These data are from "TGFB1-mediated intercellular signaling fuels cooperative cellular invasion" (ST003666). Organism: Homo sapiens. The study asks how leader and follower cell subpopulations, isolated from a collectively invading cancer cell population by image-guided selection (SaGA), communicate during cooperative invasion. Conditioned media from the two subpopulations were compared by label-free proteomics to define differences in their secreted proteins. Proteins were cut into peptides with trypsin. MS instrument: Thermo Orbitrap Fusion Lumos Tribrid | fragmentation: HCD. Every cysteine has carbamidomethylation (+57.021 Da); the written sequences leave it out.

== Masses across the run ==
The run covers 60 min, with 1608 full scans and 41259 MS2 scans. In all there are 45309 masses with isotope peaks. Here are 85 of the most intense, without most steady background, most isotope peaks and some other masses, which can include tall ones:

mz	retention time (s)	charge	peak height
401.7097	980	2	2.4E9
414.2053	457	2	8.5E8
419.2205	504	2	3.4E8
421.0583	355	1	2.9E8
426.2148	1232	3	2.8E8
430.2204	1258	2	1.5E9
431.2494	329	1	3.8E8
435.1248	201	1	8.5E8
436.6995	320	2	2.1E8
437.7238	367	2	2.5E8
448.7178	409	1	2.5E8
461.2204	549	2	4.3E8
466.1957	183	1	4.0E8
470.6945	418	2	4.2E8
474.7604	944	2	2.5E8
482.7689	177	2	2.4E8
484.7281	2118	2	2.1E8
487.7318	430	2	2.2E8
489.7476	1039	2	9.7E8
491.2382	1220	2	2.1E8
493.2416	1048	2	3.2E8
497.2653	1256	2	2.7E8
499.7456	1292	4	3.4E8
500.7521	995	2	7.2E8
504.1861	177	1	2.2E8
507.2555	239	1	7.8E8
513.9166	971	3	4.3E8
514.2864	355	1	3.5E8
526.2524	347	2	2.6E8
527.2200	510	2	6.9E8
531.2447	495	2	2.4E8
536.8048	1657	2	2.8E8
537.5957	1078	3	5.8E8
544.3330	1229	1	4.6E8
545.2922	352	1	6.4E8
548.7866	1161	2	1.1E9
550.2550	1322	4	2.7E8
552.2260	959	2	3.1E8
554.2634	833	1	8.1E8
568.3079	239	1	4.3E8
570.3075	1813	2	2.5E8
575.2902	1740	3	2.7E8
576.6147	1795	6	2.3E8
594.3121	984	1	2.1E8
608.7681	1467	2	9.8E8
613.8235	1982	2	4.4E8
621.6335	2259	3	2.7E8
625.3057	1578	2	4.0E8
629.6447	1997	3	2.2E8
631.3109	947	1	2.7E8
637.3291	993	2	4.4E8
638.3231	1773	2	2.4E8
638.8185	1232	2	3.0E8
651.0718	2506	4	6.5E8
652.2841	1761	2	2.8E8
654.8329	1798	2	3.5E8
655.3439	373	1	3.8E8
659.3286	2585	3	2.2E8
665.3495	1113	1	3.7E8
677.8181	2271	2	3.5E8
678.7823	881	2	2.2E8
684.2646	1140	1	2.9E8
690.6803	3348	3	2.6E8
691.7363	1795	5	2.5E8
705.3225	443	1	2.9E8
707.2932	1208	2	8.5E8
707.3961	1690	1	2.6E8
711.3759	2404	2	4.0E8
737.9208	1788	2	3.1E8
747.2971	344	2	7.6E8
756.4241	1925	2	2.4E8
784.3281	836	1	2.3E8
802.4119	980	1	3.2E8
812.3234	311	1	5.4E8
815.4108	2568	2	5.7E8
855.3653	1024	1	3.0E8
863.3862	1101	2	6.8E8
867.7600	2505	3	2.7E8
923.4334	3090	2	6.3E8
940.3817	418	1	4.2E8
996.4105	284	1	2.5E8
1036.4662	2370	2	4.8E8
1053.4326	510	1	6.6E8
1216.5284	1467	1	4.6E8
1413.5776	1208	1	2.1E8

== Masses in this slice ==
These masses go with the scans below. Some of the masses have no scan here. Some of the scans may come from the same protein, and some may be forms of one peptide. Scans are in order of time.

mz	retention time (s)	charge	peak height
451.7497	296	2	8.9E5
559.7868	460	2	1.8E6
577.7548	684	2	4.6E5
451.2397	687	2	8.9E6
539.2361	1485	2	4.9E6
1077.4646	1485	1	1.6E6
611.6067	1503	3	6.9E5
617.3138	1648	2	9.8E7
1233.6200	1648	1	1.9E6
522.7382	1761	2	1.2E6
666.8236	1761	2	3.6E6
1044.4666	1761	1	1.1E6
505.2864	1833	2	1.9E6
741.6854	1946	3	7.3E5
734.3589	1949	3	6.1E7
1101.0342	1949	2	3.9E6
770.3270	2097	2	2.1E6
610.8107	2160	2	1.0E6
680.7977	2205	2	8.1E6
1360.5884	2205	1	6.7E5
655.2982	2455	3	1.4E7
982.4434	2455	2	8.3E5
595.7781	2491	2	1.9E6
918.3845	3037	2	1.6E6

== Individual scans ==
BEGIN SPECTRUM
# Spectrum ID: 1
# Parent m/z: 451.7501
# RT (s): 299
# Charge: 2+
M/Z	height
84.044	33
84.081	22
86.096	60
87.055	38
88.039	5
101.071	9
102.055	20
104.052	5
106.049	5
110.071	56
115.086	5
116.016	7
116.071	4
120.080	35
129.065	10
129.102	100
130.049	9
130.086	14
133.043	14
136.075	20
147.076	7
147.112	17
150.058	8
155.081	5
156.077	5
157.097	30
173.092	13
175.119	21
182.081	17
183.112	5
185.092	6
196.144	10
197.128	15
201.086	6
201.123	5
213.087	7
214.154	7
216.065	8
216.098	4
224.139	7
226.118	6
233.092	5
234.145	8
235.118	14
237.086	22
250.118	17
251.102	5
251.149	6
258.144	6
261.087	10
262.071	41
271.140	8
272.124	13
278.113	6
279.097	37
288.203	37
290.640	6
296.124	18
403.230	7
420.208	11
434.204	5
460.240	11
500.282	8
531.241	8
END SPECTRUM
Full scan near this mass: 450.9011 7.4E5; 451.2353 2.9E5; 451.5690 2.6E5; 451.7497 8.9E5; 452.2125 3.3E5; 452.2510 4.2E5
Best candidate: QLLQGSEK [tentative, 50%]
Protein: Metalloproteinase inhibitor 1 (TIMP1, P01033), if the peptide is right
Annotated peaks:
m/z 129.102: y1-H2O
m/z 86.096: imm. L/I
m/z 84.044: imm. E-H2O
m/z 84.081: imm. K-NH3
m/z 102.055: imm. E
m/z 147.112: y1
m/z 130.086: y1-NH3
m/z 420.208: y4
m/z 101.071: a1
m/z 531.241: y5-NH3
m/z 224.139: b2-H2O
m/z 214.154: a2
m/z 258.144: y2-H2O

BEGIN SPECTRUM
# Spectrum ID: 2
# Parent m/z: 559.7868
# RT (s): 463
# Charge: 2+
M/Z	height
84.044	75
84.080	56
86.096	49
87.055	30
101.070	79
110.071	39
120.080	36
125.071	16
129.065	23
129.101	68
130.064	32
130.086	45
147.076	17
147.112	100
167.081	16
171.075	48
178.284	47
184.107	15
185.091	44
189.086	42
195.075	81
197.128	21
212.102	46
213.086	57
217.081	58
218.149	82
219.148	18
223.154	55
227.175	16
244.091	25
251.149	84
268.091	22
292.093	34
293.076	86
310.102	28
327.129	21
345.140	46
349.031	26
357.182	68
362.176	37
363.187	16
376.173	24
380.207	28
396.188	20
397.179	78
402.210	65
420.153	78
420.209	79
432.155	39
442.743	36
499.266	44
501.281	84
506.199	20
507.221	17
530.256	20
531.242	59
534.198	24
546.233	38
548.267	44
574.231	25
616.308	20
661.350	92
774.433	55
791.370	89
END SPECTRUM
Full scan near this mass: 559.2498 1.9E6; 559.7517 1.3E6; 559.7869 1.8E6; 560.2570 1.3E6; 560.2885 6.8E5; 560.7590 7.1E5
Best candidate: TDQLLQGSEK [confident, 99%]
Protein: Metalloproteinase inhibitor 1 (TIMP1, P01033)
Annotated peaks:
m/z 147.112: y1
m/z 661.350: y6
m/z 420.209: y4
m/z 101.070: imm. Q
m/z 84.044: imm. E-H2O
m/z 129.101: y1-H2O
m/z 531.242: y5-NH3
m/z 217.081: b2
m/z 84.080: imm. K-NH3
m/z 774.433: y7
m/z 86.096: imm. L/I
m/z 345.140: b3
m/z 130.086: y1-NH3
m/z 548.267: y5
m/z 189.086: a2
m/z 442.743: y8-H2O(2+)
m/z 327.129: b3-H2O
m/z 530.256: y5-H2O
m/z 363.187: y3

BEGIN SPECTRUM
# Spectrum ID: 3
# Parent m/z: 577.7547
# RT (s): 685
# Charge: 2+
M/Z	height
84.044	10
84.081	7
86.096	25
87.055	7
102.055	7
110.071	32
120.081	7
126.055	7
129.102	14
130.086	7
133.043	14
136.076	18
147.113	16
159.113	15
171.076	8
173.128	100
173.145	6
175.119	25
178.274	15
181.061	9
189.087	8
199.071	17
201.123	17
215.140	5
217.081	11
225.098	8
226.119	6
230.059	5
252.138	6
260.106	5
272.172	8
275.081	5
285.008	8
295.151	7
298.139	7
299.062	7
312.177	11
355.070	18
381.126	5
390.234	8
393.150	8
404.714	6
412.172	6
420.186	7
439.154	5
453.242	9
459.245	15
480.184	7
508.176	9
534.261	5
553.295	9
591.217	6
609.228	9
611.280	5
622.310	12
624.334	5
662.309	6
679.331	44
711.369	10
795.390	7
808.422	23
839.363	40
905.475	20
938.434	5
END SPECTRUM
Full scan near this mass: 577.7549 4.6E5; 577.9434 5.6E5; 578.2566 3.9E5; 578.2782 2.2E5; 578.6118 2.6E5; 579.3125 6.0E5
Best candidate: ESVCGYFHR [confident, 99%]
Protein: Metalloproteinase inhibitor 1 (TIMP1, P01033)
Annotated peaks:
m/z 679.331: y5
m/z 839.363: y6
m/z 110.071: imm. H
m/z 175.119: y1
m/z 136.076: imm. Y
m/z 199.071: b2-H2O
m/z 459.245: y3
m/z 133.043: imm. C(cam)
m/z 622.310: y4
m/z 217.081: b2
m/z 312.177: y2
m/z 84.044: imm. E-H2O
m/z 189.087: a2
m/z 120.081: imm. F
m/z 295.151: y2-NH3
m/z 298.139: b3-H2O
m/z 420.186: y6(2+)
m/z 102.055: a1
m/z 662.309: y5-NH3
m/z 938.434: y7
m/z 381.126: int CGY

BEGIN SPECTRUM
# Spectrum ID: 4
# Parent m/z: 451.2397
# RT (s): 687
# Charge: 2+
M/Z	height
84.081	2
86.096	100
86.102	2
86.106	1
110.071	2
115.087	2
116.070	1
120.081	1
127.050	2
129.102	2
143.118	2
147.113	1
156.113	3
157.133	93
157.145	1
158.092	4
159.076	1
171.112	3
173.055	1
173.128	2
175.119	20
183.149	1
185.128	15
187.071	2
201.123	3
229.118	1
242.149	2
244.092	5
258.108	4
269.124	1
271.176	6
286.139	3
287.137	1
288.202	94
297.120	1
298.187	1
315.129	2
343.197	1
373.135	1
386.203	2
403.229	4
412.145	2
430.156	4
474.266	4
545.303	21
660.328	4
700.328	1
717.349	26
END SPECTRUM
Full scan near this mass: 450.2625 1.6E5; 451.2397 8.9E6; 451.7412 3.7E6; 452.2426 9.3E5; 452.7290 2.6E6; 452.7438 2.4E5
Best candidate: ALGDAADIR [confident, 99%]
Protein: Metalloproteinase inhibitor 1 (TIMP1, P01033)
Annotated peaks:
m/z 86.096: imm. L/I
m/z 288.202: y2
m/z 157.133: a2
m/z 717.349: y7
m/z 545.303: y5
m/z 175.119: y1
m/z 185.128: b2
m/z 271.176: y2-NH3
m/z 244.092: int GDA
m/z 474.266: y4
m/z 258.108: int DAA
m/z 660.328: y6
m/z 403.229: y3
m/z 158.092: y1-NH3
m/z 201.123: int DI-CO
m/z 286.139: int LGD
m/z 171.112: int LG
m/z 386.203: y3-NH3
m/z 242.149: b3
m/z 143.118: int LG-CO
m/z 315.129: int GDAA
m/z 187.071: int DA
m/z 229.118: int DI
m/z 173.055: int GD
m/z 700.328: y7-NH3
m/z 159.076: int DA-CO
m/z 373.135: int DAAD

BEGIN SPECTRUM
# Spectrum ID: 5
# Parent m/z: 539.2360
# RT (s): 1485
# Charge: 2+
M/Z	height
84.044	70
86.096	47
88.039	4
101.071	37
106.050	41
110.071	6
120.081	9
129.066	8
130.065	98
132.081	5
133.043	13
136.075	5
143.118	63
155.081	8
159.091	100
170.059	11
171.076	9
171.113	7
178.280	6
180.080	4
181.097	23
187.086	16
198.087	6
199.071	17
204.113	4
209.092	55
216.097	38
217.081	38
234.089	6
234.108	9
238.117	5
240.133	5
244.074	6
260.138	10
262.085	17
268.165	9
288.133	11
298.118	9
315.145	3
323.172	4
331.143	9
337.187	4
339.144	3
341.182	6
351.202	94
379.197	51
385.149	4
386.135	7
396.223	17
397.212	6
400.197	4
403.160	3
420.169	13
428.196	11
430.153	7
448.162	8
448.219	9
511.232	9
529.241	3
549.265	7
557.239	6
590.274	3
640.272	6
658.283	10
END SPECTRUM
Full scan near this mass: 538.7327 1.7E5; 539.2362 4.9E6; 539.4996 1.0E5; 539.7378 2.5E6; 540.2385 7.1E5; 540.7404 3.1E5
Best candidate: EPGLCTWQS [confident, 99%]
Protein: Metalloproteinase inhibitor 1 (TIMP1, P01033)
Annotated peaks:
m/z 159.091: imm. W
m/z 84.044: imm. E-H2O
m/z 209.092: b2-H2O
m/z 379.197: b4-H2O
m/z 86.096: imm. L/I
m/z 106.050: y1
m/z 216.097: y2-H2O
m/z 217.081: y2-NH3
m/z 101.071: imm. Q
m/z 133.043: imm. C(cam)
m/z 428.196: int PGLC
m/z 658.283: b6
m/z 331.143: int GLC
m/z 268.165: int PGL
m/z 234.108: y2
m/z 448.162: int CTW
m/z 430.153: int CTW-H2O
m/z 557.239: b5
m/z 640.272: b6-H2O
m/z 397.212: b4
m/z 88.039: y1-H2O
m/z 403.160: y3-NH3
m/z 529.241: a5

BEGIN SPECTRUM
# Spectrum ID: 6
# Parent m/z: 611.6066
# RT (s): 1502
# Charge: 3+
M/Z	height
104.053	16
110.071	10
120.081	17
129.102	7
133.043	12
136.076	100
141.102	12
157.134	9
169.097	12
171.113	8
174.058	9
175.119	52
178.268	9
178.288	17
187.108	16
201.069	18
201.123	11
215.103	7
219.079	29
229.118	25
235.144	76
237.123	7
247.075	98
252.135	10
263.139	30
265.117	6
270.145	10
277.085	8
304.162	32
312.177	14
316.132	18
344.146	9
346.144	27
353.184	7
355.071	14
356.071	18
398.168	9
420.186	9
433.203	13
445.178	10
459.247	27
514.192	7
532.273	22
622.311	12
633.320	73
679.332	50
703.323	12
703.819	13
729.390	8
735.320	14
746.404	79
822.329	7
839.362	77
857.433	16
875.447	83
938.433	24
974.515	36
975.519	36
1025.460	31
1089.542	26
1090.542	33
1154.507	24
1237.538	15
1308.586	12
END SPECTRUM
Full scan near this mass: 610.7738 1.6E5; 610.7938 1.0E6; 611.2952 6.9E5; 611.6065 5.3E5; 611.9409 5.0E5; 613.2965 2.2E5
Compared with scan 3, this peptide measures about 678.30 Da heavier. The peaks in common include scan 3's y1, y2, y3, y4, y5, y6, y6(2+) and y7.
Best candidate: VYTPAM(+15.99)ESVCGYFHR [fairly confident, 95%]
Protein: Metalloproteinase inhibitor 1 (TIMP1, P01033)
Annotated peaks:
m/z 136.076: imm. Y
m/z 839.362: y6
m/z 235.144: a2
m/z 175.119: y1
m/z 679.332: y5
m/z 1025.460: y8
m/z 263.139: b2
m/z 459.247: y3
m/z 938.433: y7
m/z 532.273: b5
m/z 316.132: int PAM(+15.99)
m/z 120.081: imm. F
m/z 104.053: imm. M
m/z 1237.538: y10-CH4SO
m/z 312.177: y2
m/z 735.320: y12(2+)
m/z 703.819: y12-CH4SO(2+)+i
m/z 1308.586: y11-CH4SO
m/z 703.323: y12-CH4SO(2+)
m/z 622.311: y4
m/z 133.043: imm. C(cam)
m/z 270.145: int TPA
m/z 445.178: int PAM(+15.99)E
m/z 110.071: imm. H
m/z 252.135: int TPA-H2O
m/z 420.186: y6(2+)
m/z 822.329: y6-NH3

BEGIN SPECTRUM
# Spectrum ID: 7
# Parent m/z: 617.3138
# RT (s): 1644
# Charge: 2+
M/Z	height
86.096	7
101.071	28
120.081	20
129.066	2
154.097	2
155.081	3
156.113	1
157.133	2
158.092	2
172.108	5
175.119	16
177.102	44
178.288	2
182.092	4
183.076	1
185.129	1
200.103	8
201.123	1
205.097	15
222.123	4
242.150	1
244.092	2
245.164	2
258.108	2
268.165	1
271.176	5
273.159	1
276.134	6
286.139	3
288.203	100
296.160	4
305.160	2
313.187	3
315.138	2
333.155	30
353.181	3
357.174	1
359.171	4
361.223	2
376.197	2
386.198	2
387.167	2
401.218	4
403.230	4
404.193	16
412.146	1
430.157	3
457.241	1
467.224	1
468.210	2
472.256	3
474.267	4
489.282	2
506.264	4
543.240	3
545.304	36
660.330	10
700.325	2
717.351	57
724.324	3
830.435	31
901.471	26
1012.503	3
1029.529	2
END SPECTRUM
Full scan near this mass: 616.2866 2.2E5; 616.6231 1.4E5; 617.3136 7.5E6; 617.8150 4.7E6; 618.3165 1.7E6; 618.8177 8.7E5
Relative to scan 4, this peptide measures about 332.15 Da heavier. Shared peaks include that scan's y1, y2, y3, y4, y5, y6 and y7.
Best candidate: GFQALGDAADIR [confident, 99%]
Protein: Metalloproteinase inhibitor 1 (TIMP1, P01033)
Annotated peaks:
m/z 288.203: y2
m/z 717.351: y7
m/z 177.102: a2
m/z 545.304: y5
m/z 830.435: y8
m/z 333.155: b3
m/z 101.071: imm. Q
m/z 901.471: y9
m/z 120.081: imm. F
m/z 404.193: b4
m/z 175.119: y1
m/z 205.097: b2
m/z 660.330: y6
m/z 200.103: int QA
m/z 86.096: imm. L/I
m/z 276.134: int FQ
m/z 172.108: int QA-CO
m/z 271.176: y2-NH3
m/z 403.230: y3
m/z 506.264: y10-H2O(2+)
m/z 474.267: y4
m/z 1012.503: y10-NH3
m/z 313.187: int QAL
m/z 286.139: int LGD
m/z 158.092: y1-NH3
m/z 700.325: y7-NH3
m/z 376.197: a4
m/z 386.198: y3-NH3
m/z 1029.529: y10
m/z 157.133: int AL-CO
m/z 305.160: a3
m/z 244.092: int GDA
m/z 258.108: int DAA
m/z 387.167: b4-NH3
m/z 242.150: int ALG
m/z 357.174: int ALGD
m/z 457.241: y4-NH3
m/z 185.129: int AL

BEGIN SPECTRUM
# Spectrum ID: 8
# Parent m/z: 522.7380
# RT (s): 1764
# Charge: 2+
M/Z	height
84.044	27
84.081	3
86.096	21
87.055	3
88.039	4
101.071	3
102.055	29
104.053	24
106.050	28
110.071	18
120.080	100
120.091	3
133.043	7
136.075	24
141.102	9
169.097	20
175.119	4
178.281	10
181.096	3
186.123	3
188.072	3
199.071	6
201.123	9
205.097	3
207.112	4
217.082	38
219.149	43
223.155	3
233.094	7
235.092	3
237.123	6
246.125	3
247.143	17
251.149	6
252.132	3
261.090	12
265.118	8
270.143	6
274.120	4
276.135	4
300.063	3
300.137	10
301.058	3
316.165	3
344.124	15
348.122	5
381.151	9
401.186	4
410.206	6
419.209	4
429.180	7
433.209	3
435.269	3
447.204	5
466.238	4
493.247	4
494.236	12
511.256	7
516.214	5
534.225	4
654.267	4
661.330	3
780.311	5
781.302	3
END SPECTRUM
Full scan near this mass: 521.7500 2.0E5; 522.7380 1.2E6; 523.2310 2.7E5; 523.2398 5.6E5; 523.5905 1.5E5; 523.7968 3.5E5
Best candidate: FVYTPAMES [confident, 98%]
Protein: Metalloproteinase inhibitor 1 (TIMP1, P01033)
Annotated peaks:
m/z 120.080: imm. F
m/z 219.149: a2
m/z 217.082: y2-H2O
m/z 102.055: imm. E
m/z 106.050: y1
m/z 84.044: imm. E-H2O
m/z 104.053: imm. M
m/z 136.075: imm. Y
m/z 169.097: int PA
m/z 247.143: b2
m/z 261.090: int ME
m/z 300.137: int PAM
m/z 141.102: int PA-CO
m/z 265.118: int YT
m/z 511.256: b4
m/z 429.180: int PAME
m/z 233.094: int ME-CO
m/z 237.123: int YT-CO
m/z 410.206: b3
m/z 270.143: int TPA
m/z 516.214: y5-H2O
m/z 348.122: y3-H2O
m/z 493.247: b4-H2O
m/z 534.225: y5
m/z 401.186: int TPAM
m/z 88.039: y1-H2O
m/z 235.092: y2
m/z 661.330: b6-H2O
m/z 433.209: int YTPA
m/z 252.132: int TPA-H2O

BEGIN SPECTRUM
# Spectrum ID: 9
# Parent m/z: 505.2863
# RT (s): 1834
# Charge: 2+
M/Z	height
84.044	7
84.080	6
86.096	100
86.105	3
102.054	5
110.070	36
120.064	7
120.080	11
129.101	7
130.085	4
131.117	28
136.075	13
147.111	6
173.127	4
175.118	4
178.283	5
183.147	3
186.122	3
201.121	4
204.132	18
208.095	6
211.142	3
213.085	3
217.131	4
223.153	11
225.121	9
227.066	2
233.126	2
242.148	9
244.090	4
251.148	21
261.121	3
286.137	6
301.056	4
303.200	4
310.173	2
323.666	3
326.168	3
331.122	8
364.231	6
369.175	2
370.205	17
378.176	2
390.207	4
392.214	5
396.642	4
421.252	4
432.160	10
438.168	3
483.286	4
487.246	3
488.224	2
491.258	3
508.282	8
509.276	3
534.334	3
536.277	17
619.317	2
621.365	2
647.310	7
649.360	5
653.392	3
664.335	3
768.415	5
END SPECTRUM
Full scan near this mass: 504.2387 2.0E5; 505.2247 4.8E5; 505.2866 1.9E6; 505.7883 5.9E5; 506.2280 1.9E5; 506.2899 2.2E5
Best candidate: LQDGLLHIT [tentative, 60%]
Protein: Metalloproteinase inhibitor 1 (TIMP1, P01033), if the peptide is right
Annotated peaks:
m/z 86.096: imm. L/I
m/z 110.070: imm. H
m/z 370.205: y3
m/z 225.121: b2-NH3
m/z 242.148: b2
m/z 84.044: imm. Q-NH3
m/z 120.064: y1
m/z 364.231: int LLH
m/z 286.137: int DGL
m/z 102.054: y1-H2O
m/z 768.415: y7
m/z 421.252: int GLLH
m/z 483.286: y4
m/z 653.392: y6

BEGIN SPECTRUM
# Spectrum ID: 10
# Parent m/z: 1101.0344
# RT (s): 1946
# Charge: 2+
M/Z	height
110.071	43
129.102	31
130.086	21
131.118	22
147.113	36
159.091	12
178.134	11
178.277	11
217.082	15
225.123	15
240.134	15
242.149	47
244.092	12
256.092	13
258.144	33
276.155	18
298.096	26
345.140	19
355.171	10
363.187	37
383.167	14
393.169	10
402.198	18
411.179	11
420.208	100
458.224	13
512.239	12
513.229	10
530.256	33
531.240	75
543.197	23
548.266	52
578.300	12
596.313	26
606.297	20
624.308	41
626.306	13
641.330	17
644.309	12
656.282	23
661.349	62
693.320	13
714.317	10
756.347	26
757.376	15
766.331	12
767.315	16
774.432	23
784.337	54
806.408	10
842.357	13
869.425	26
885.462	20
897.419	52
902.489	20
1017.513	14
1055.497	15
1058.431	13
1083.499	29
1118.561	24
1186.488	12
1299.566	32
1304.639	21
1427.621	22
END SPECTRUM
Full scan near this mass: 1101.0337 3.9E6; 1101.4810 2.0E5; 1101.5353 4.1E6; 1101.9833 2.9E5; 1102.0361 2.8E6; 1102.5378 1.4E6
Compared with scan 2, this peptide measures about 1082.50 Da heavier. The peaks in common include scan 2's y1, y3, y4, y5, y6 and y7. Moved by the same mass: scan 2's b2 to 1299.566 (b11 here), b3 to 1427.621 (b12 here).
Best candidate: LQSGTHCLWTDQLLQGSEK [confident, 99%]
Protein: Metalloproteinase inhibitor 1 (TIMP1, P01033)
Annotated peaks:
m/z 420.208: y4
m/z 531.240: y5-NH3
m/z 661.349: y6
m/z 784.337: b7
m/z 897.419: b8
m/z 548.266: y5
m/z 242.149: b2
m/z 110.071: imm. H
m/z 624.308: b6
m/z 363.187: y3
m/z 147.113: y1
m/z 530.256: y5-H2O
m/z 258.144: y2-H2O
m/z 1299.566: b11
m/z 129.102: y1-H2O
m/z 1083.499: b9
m/z 298.096: int HC
m/z 869.425: a8
m/z 596.313: a6
m/z 756.347: a7
m/z 1118.561: y10
m/z 774.432: y7
m/z 1427.621: b12
m/z 1304.639: y11
m/z 130.086: y1-NH3
m/z 885.462: y8-NH3
m/z 902.489: y8
m/z 606.297: b6-H2O
m/z 345.140: int TDQ
m/z 402.198: y4-H2O
m/z 276.155: y2
m/z 767.315: b7-NH3
m/z 225.123: b2-NH3
m/z 217.082: int TD
m/z 1055.497: a9
m/z 383.167: int SGTH
m/z 1017.513: y9
m/z 458.224: int TDQL
m/z 244.092: int DQ
m/z 159.091: imm. W
m/z 644.309: y11-NH3(2+)
m/z 766.331: b7-H2O
m/z 411.179: int HCL
m/z 714.317: b12(2+)

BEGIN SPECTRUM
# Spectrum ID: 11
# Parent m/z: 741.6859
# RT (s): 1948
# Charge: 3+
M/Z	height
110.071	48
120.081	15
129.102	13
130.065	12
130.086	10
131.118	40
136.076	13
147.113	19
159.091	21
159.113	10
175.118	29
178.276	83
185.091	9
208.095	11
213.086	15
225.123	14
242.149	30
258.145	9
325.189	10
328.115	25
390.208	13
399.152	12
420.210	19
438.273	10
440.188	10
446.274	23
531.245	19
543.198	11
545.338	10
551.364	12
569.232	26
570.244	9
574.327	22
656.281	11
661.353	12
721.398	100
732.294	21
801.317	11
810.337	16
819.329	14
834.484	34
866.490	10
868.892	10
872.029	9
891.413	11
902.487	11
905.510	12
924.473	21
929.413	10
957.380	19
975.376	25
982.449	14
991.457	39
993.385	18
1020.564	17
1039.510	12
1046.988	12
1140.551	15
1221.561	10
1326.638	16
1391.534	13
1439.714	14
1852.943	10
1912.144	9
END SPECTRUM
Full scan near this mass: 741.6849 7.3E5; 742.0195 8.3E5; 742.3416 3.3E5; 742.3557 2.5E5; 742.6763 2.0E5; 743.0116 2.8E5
Compared with scan 10, this peptide measures about 21.98 Da heavier. Shared peaks include scan 10's b2, y1, y4, y6 and y8. Shifted by that mass: that scan's y9 to 1039.510, y10 to 1140.551, y11 to 1326.638.
Best candidate: LQSGTHCLWTDQLLQGSEK, carrying a sodium ion in place of a proton (+21.982 Da) at an undetermined site [fairly confident, 90%]
Protein: Metalloproteinase inhibitor 1 (TIMP1, P01033)
Annotated peaks:
m/z 110.071: imm. H
m/z 991.457: y17(2+)
m/z 242.149: b2
m/z 159.091: imm. W
m/z 420.210: y4
m/z 531.245: y5-NH3
m/z 147.113: y1
m/z 1326.638: y11
m/z 1140.551: y10
m/z 982.449: y17-H2O(2+)
m/z 1439.714: y12
m/z 225.123: b2-NH3
m/z 129.102: y1-H2O
m/z 1039.510: y9
m/z 661.353: y6
m/z 1046.988: y18-NH3(2+)
m/z 902.487: y8
m/z 130.086: y1-NH3
m/z 868.892: y14(2+)
m/z 258.145: y2-H2O

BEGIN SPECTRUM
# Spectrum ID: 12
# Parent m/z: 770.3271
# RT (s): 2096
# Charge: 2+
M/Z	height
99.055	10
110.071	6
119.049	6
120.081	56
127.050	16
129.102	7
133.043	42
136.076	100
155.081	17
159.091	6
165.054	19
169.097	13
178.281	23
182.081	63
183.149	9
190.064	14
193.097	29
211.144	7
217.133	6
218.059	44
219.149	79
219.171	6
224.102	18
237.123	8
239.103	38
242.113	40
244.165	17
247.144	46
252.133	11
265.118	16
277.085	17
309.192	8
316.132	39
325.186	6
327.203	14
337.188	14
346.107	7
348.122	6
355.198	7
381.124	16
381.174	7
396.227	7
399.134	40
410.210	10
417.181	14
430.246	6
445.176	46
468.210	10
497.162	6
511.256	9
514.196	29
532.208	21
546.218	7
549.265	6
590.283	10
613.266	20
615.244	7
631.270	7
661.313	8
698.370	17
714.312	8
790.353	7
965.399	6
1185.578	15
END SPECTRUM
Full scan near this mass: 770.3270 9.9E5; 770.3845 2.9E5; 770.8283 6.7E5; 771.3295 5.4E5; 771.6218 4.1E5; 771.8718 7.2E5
Relative to scan 8, this peptide measures about 495.18 Da heavier. Recurring here: that scan's b2, b3 and b4.
Best candidate: FVYTPAM(+15.99)ESVCGY [fairly confident, 95%] or FVYTP(+15.99)AMESVCGY [doubtful, 5%]
Positional isomers that this scan does not fully resolve.
Protein: Metalloproteinase inhibitor 1 (TIMP1, P01033)
Annotated peaks for the leading candidate:
m/z 136.076: imm. Y
m/z 219.149: a2
m/z 182.081: y1
m/z 120.081: imm. F
m/z 247.144: b2
m/z 445.176: int PAM(+15.99)E
m/z 133.043: imm. C(cam)
m/z 399.134: y3
m/z 316.132: int PAM(+15.99)
m/z 239.103: y2
m/z 532.208: int PAM(+15.99)ES
m/z 381.124: y3-H2O
m/z 417.181: int TPAM(+15.99)
m/z 410.210: b3
m/z 511.256: b4
m/z 965.399: y9-CH4SO
m/z 348.122: int AM(+15.99)E

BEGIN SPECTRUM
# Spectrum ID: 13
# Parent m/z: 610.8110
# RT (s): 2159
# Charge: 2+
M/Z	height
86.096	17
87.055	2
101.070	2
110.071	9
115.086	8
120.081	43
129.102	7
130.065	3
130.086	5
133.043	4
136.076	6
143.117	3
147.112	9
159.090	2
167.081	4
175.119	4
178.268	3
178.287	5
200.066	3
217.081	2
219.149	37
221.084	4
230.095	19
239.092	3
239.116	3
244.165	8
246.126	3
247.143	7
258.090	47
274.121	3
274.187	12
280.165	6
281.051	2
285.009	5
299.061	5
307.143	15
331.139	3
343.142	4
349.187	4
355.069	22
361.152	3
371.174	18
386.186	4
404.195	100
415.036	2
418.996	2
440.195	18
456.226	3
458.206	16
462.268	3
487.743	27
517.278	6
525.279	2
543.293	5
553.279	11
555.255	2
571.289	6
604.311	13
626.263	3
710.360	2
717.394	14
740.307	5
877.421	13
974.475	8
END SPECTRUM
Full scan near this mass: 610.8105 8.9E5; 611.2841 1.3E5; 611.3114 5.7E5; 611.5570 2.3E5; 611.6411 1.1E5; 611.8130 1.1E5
Best candidate: VFPCLSIPCK [confident, 99%]
Protein: Metalloproteinase inhibitor 1 (TIMP1, P01033)
Annotated peaks:
m/z 404.195: y3
m/z 258.090: int PC
m/z 120.081: imm. F
m/z 219.149: a2
m/z 487.743: y8(2+)
m/z 230.095: int PC-CO
m/z 371.174: int PCL
m/z 86.096: imm. L/I
m/z 458.206: int PCLS
m/z 307.143: y2
m/z 717.394: y6
m/z 877.421: y7
m/z 604.311: y5
m/z 147.112: y1
m/z 974.475: y8
m/z 129.102: y1-H2O
m/z 247.143: b2
m/z 571.289: int PCLSI
m/z 517.278: y4
m/z 130.086: y1-NH3
m/z 386.186: y3-H2O
m/z 343.142: int CLS-H2O
m/z 133.043: imm. C(cam)
m/z 274.121: int CL
m/z 246.126: int CL-CO
m/z 361.152: int CLS

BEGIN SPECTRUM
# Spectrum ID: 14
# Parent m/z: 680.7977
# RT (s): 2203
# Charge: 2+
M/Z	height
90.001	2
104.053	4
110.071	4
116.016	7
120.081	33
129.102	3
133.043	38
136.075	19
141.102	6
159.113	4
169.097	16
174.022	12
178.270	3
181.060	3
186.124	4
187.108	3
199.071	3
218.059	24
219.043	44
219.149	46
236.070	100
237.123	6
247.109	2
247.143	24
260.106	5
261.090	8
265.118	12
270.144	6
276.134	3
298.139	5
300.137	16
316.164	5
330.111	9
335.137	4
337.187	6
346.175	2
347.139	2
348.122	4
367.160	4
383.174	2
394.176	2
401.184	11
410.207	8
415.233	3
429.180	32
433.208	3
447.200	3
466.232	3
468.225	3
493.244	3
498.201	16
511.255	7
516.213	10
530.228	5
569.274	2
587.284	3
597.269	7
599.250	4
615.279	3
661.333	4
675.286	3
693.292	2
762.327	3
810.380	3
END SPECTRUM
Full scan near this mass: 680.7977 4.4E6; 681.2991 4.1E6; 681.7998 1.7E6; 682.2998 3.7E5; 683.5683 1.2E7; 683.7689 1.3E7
Against scan 8, this peptide measures about 316.12 Da heavier. Recurring here: that scan's b2, b3 and b4.
Best candidate: FVYTPAMESVCG [confident, 99%]
Protein: Metalloproteinase inhibitor 1 (TIMP1, P01033)
Annotated peaks:
m/z 236.070: y2
m/z 219.149: a2
m/z 133.043: imm. C(cam)
m/z 120.081: imm. F
m/z 429.180: int PAME
m/z 247.143: b2
m/z 218.059: y2-H2O
m/z 136.075: imm. Y
m/z 300.137: int PAM
m/z 401.184: int TPAM
m/z 516.213: int PAMES
m/z 330.111: int MES-H2O
m/z 410.207: b3
m/z 511.255: b4
m/z 270.144: int TPA
m/z 348.122: int MES
m/z 661.333: b6-H2O
m/z 104.053: imm. M
m/z 335.137: y3
m/z 433.208: int YTPA
m/z 493.244: b4-H2O
m/z 810.380: b7
m/z 615.279: int PAMESV
m/z 347.139: int SVC

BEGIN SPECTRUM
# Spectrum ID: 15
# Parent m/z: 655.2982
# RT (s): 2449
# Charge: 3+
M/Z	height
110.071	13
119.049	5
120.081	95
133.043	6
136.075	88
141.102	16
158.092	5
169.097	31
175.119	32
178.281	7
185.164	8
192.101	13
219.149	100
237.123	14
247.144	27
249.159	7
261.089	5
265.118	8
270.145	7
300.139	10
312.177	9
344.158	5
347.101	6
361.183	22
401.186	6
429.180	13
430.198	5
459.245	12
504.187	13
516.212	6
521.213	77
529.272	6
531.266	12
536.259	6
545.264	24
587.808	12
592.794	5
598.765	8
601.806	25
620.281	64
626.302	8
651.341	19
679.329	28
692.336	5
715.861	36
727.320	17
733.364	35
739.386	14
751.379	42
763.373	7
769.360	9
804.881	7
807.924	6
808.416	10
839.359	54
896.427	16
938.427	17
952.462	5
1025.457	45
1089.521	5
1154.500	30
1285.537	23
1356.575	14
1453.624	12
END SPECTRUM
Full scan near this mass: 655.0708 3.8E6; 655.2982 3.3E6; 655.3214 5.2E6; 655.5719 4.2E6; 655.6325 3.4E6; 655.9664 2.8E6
Compared with scan 14, the neutral mass is about 603.29 Da heavier. Shared peaks include that scan's b2. Shifted by that mass: that scan's y2 to 839.359 (y6 here), y3 to 938.427 (y7 here).
Best candidate: FVYTPAMESVCGYFHR [confident, 99%]
Protein: Metalloproteinase inhibitor 1 (TIMP1, P01033)
Annotated peaks:
m/z 219.149: a2
m/z 120.081: imm. F
m/z 136.075: imm. Y
m/z 839.359: y6
m/z 1025.457: y8
m/z 175.119: y1
m/z 169.097: int PA
m/z 1154.500: y9
m/z 679.329: y5
m/z 247.144: b2
m/z 938.427: y7
m/z 727.320: y12(2+)
m/z 141.102: int PA-CO
m/z 1356.575: y11
m/z 237.123: int YT-CO
m/z 110.071: imm. H
m/z 429.180: int PAME
m/z 1453.624: y12
m/z 459.245: y3
m/z 300.139: int PAM
m/z 312.177: y2
m/z 265.118: int YT
m/z 270.145: int TPA
m/z 133.043: imm. C(cam)
m/z 401.186: int TPAM
m/z 516.212: int PAMES
m/z 158.092: y1-NH3
m/z 261.089: int ME

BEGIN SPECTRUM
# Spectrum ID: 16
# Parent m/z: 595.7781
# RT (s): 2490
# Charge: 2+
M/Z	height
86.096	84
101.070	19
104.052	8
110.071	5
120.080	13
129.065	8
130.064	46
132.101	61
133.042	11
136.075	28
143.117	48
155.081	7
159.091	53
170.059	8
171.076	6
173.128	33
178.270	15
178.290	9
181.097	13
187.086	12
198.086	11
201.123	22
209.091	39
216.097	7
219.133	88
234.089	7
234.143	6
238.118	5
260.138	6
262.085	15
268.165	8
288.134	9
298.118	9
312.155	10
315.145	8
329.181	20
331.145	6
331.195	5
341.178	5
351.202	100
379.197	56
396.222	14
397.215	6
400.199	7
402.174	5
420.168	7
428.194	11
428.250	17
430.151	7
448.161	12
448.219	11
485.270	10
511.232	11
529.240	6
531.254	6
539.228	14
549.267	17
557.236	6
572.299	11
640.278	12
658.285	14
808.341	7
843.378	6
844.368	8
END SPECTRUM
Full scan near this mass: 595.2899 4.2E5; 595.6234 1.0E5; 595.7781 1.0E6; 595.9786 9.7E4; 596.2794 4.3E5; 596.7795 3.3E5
Relative to scan 5, the neutral mass is about 113.08 Da heavier. Recurring here: that scan's b5 and b6. Shifted by that mass: scan 5's y1 to 219.133 (y2 here).
Best candidate: EPGLCTWQSL [confident, 99%]
Protein: Metalloproteinase inhibitor 1 (TIMP1, P01033)
Annotated peaks:
m/z 219.133: y2
m/z 86.096: imm. L/I
m/z 132.101: y1
m/z 379.197: b4-H2O
m/z 159.091: imm. W
m/z 209.091: b2-H2O
m/z 201.123: y2-H2O
m/z 329.181: y3-H2O
m/z 101.070: imm. Q
m/z 262.085: int CT
m/z 539.228: b5-H2O
m/z 658.285: b6
m/z 448.161: int CTW
m/z 640.278: b6-H2O
m/z 133.042: imm. C(cam)
m/z 428.194: int PGLC
m/z 198.086: int QS-H2O
m/z 288.134: int TW
m/z 844.368: b7
m/z 268.165: int PGL
m/z 315.145: int WQ
m/z 216.097: int QS
m/z 430.151: int CTW-H2O
m/z 155.081: int PG
m/z 234.089: int CT-CO
m/z 331.145: int GLC
m/z 260.138: int TW-CO
m/z 529.240: a5
m/z 557.236: b5
m/z 402.174: int WQS

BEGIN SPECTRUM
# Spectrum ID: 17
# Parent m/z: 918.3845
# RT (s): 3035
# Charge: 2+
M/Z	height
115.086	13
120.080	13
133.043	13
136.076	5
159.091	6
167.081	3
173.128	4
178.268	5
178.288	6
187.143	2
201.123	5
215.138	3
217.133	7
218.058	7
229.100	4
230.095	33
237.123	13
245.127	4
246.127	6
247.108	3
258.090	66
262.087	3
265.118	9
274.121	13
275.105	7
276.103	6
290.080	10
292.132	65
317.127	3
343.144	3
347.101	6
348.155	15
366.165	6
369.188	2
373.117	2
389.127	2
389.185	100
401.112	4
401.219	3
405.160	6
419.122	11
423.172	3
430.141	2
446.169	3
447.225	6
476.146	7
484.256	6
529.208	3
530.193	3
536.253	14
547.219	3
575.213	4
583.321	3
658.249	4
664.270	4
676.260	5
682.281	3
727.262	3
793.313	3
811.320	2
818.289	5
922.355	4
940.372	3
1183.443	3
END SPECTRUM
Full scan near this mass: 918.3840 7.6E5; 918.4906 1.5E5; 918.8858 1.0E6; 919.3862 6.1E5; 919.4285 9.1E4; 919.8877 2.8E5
Best candidate: TYTVGCEECTVFPCL [confident, 99%]
Protein: Metalloproteinase inhibitor 1 (TIMP1, P01033)
Annotated peaks:
m/z 389.185: y3
m/z 258.090: int PC
m/z 292.132: y2
m/z 230.095: int PC-CO
m/z 348.155: b3-H2O
m/z 536.253: y4
m/z 133.043: imm. C(cam)
m/z 120.080: imm. F
m/z 237.123: a2
m/z 274.121: y2-H2O
m/z 419.122: int CEE
m/z 290.080: int CE
m/z 265.118: b2
m/z 217.133: int FP-CO
m/z 476.146: int GCEE
m/z 218.058: int GC
m/z 405.160: int FPC
m/z 347.101: int GCE
m/z 447.225: b4-H2O
m/z 366.165: b3
m/z 136.076: imm. Y
m/z 201.123: int TV
m/z 173.128: int TV-CO
m/z 245.127: int FP
m/z 401.112: int CEE-H2O
m/z 664.270: b6-H2O
m/z 922.355: b8-H2O
m/z 1183.443: b10-H2O
m/z 682.281: b6
m/z 262.087: int CT
m/z 940.372: b8
m/z 793.313: b7-H2O
m/z 446.169: int VGCE
m/z 317.127: int VGC
m/z 247.108: b2-H2O
m/z 811.320: b7

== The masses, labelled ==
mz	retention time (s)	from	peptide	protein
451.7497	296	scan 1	QLLQGSEK (uncertain)	TIMP1, if the peptide is right
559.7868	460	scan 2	TDQLLQGSEK	TIMP1
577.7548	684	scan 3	ESVCGYFHR	TIMP1
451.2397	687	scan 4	ALGDAADIR	TIMP1
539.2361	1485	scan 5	EPGLCTWQS	TIMP1
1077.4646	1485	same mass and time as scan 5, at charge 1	EPGLCTWQS	TIMP1
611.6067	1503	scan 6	VYTPAM(+15.99)ESVCGYFHR	TIMP1
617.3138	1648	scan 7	GFQALGDAADIR	TIMP1
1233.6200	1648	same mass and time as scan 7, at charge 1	GFQALGDAADIR	TIMP1
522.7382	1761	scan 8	FVYTPAMES	TIMP1
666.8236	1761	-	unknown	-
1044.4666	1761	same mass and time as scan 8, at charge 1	FVYTPAMES	TIMP1
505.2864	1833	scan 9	LQDGLLHIT (uncertain)	TIMP1, if the peptide is right
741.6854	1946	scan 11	LQSGTHCLWTDQLLQGSEK with a sodium ion in place of a proton (+21.982 Da); the site is not settled	TIMP1
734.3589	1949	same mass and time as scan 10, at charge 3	LQSGTHCLWTDQLLQGSEK	TIMP1
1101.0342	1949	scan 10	LQSGTHCLWTDQLLQGSEK	TIMP1
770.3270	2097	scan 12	FVYTPAM(+15.99)ESVCGY (site uncertain)	TIMP1
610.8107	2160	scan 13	VFPCLSIPCK	TIMP1
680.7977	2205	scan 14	FVYTPAMESVCG	TIMP1
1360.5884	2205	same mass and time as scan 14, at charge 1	FVYTPAMESVCG	TIMP1
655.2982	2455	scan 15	FVYTPAMESVCGYFHR	TIMP1
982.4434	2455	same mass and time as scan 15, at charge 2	FVYTPAMESVCGYFHR	TIMP1
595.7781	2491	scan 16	EPGLCTWQSL	TIMP1
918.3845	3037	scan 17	TYTVGCEECTVFPCL	TIMP1

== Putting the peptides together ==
- Scans 2, 3, 4, 5, 6, 7, 8, 10, 11, 12, 13, 14, 15, 16 and 17: 14 peptides of Metalloproteinase inhibitor 1 (TIMP1, P01033). These scans cover residues 71-98, 142-180 and 193-202 of its 207 residues. Scans 1 and 9 may belong here too.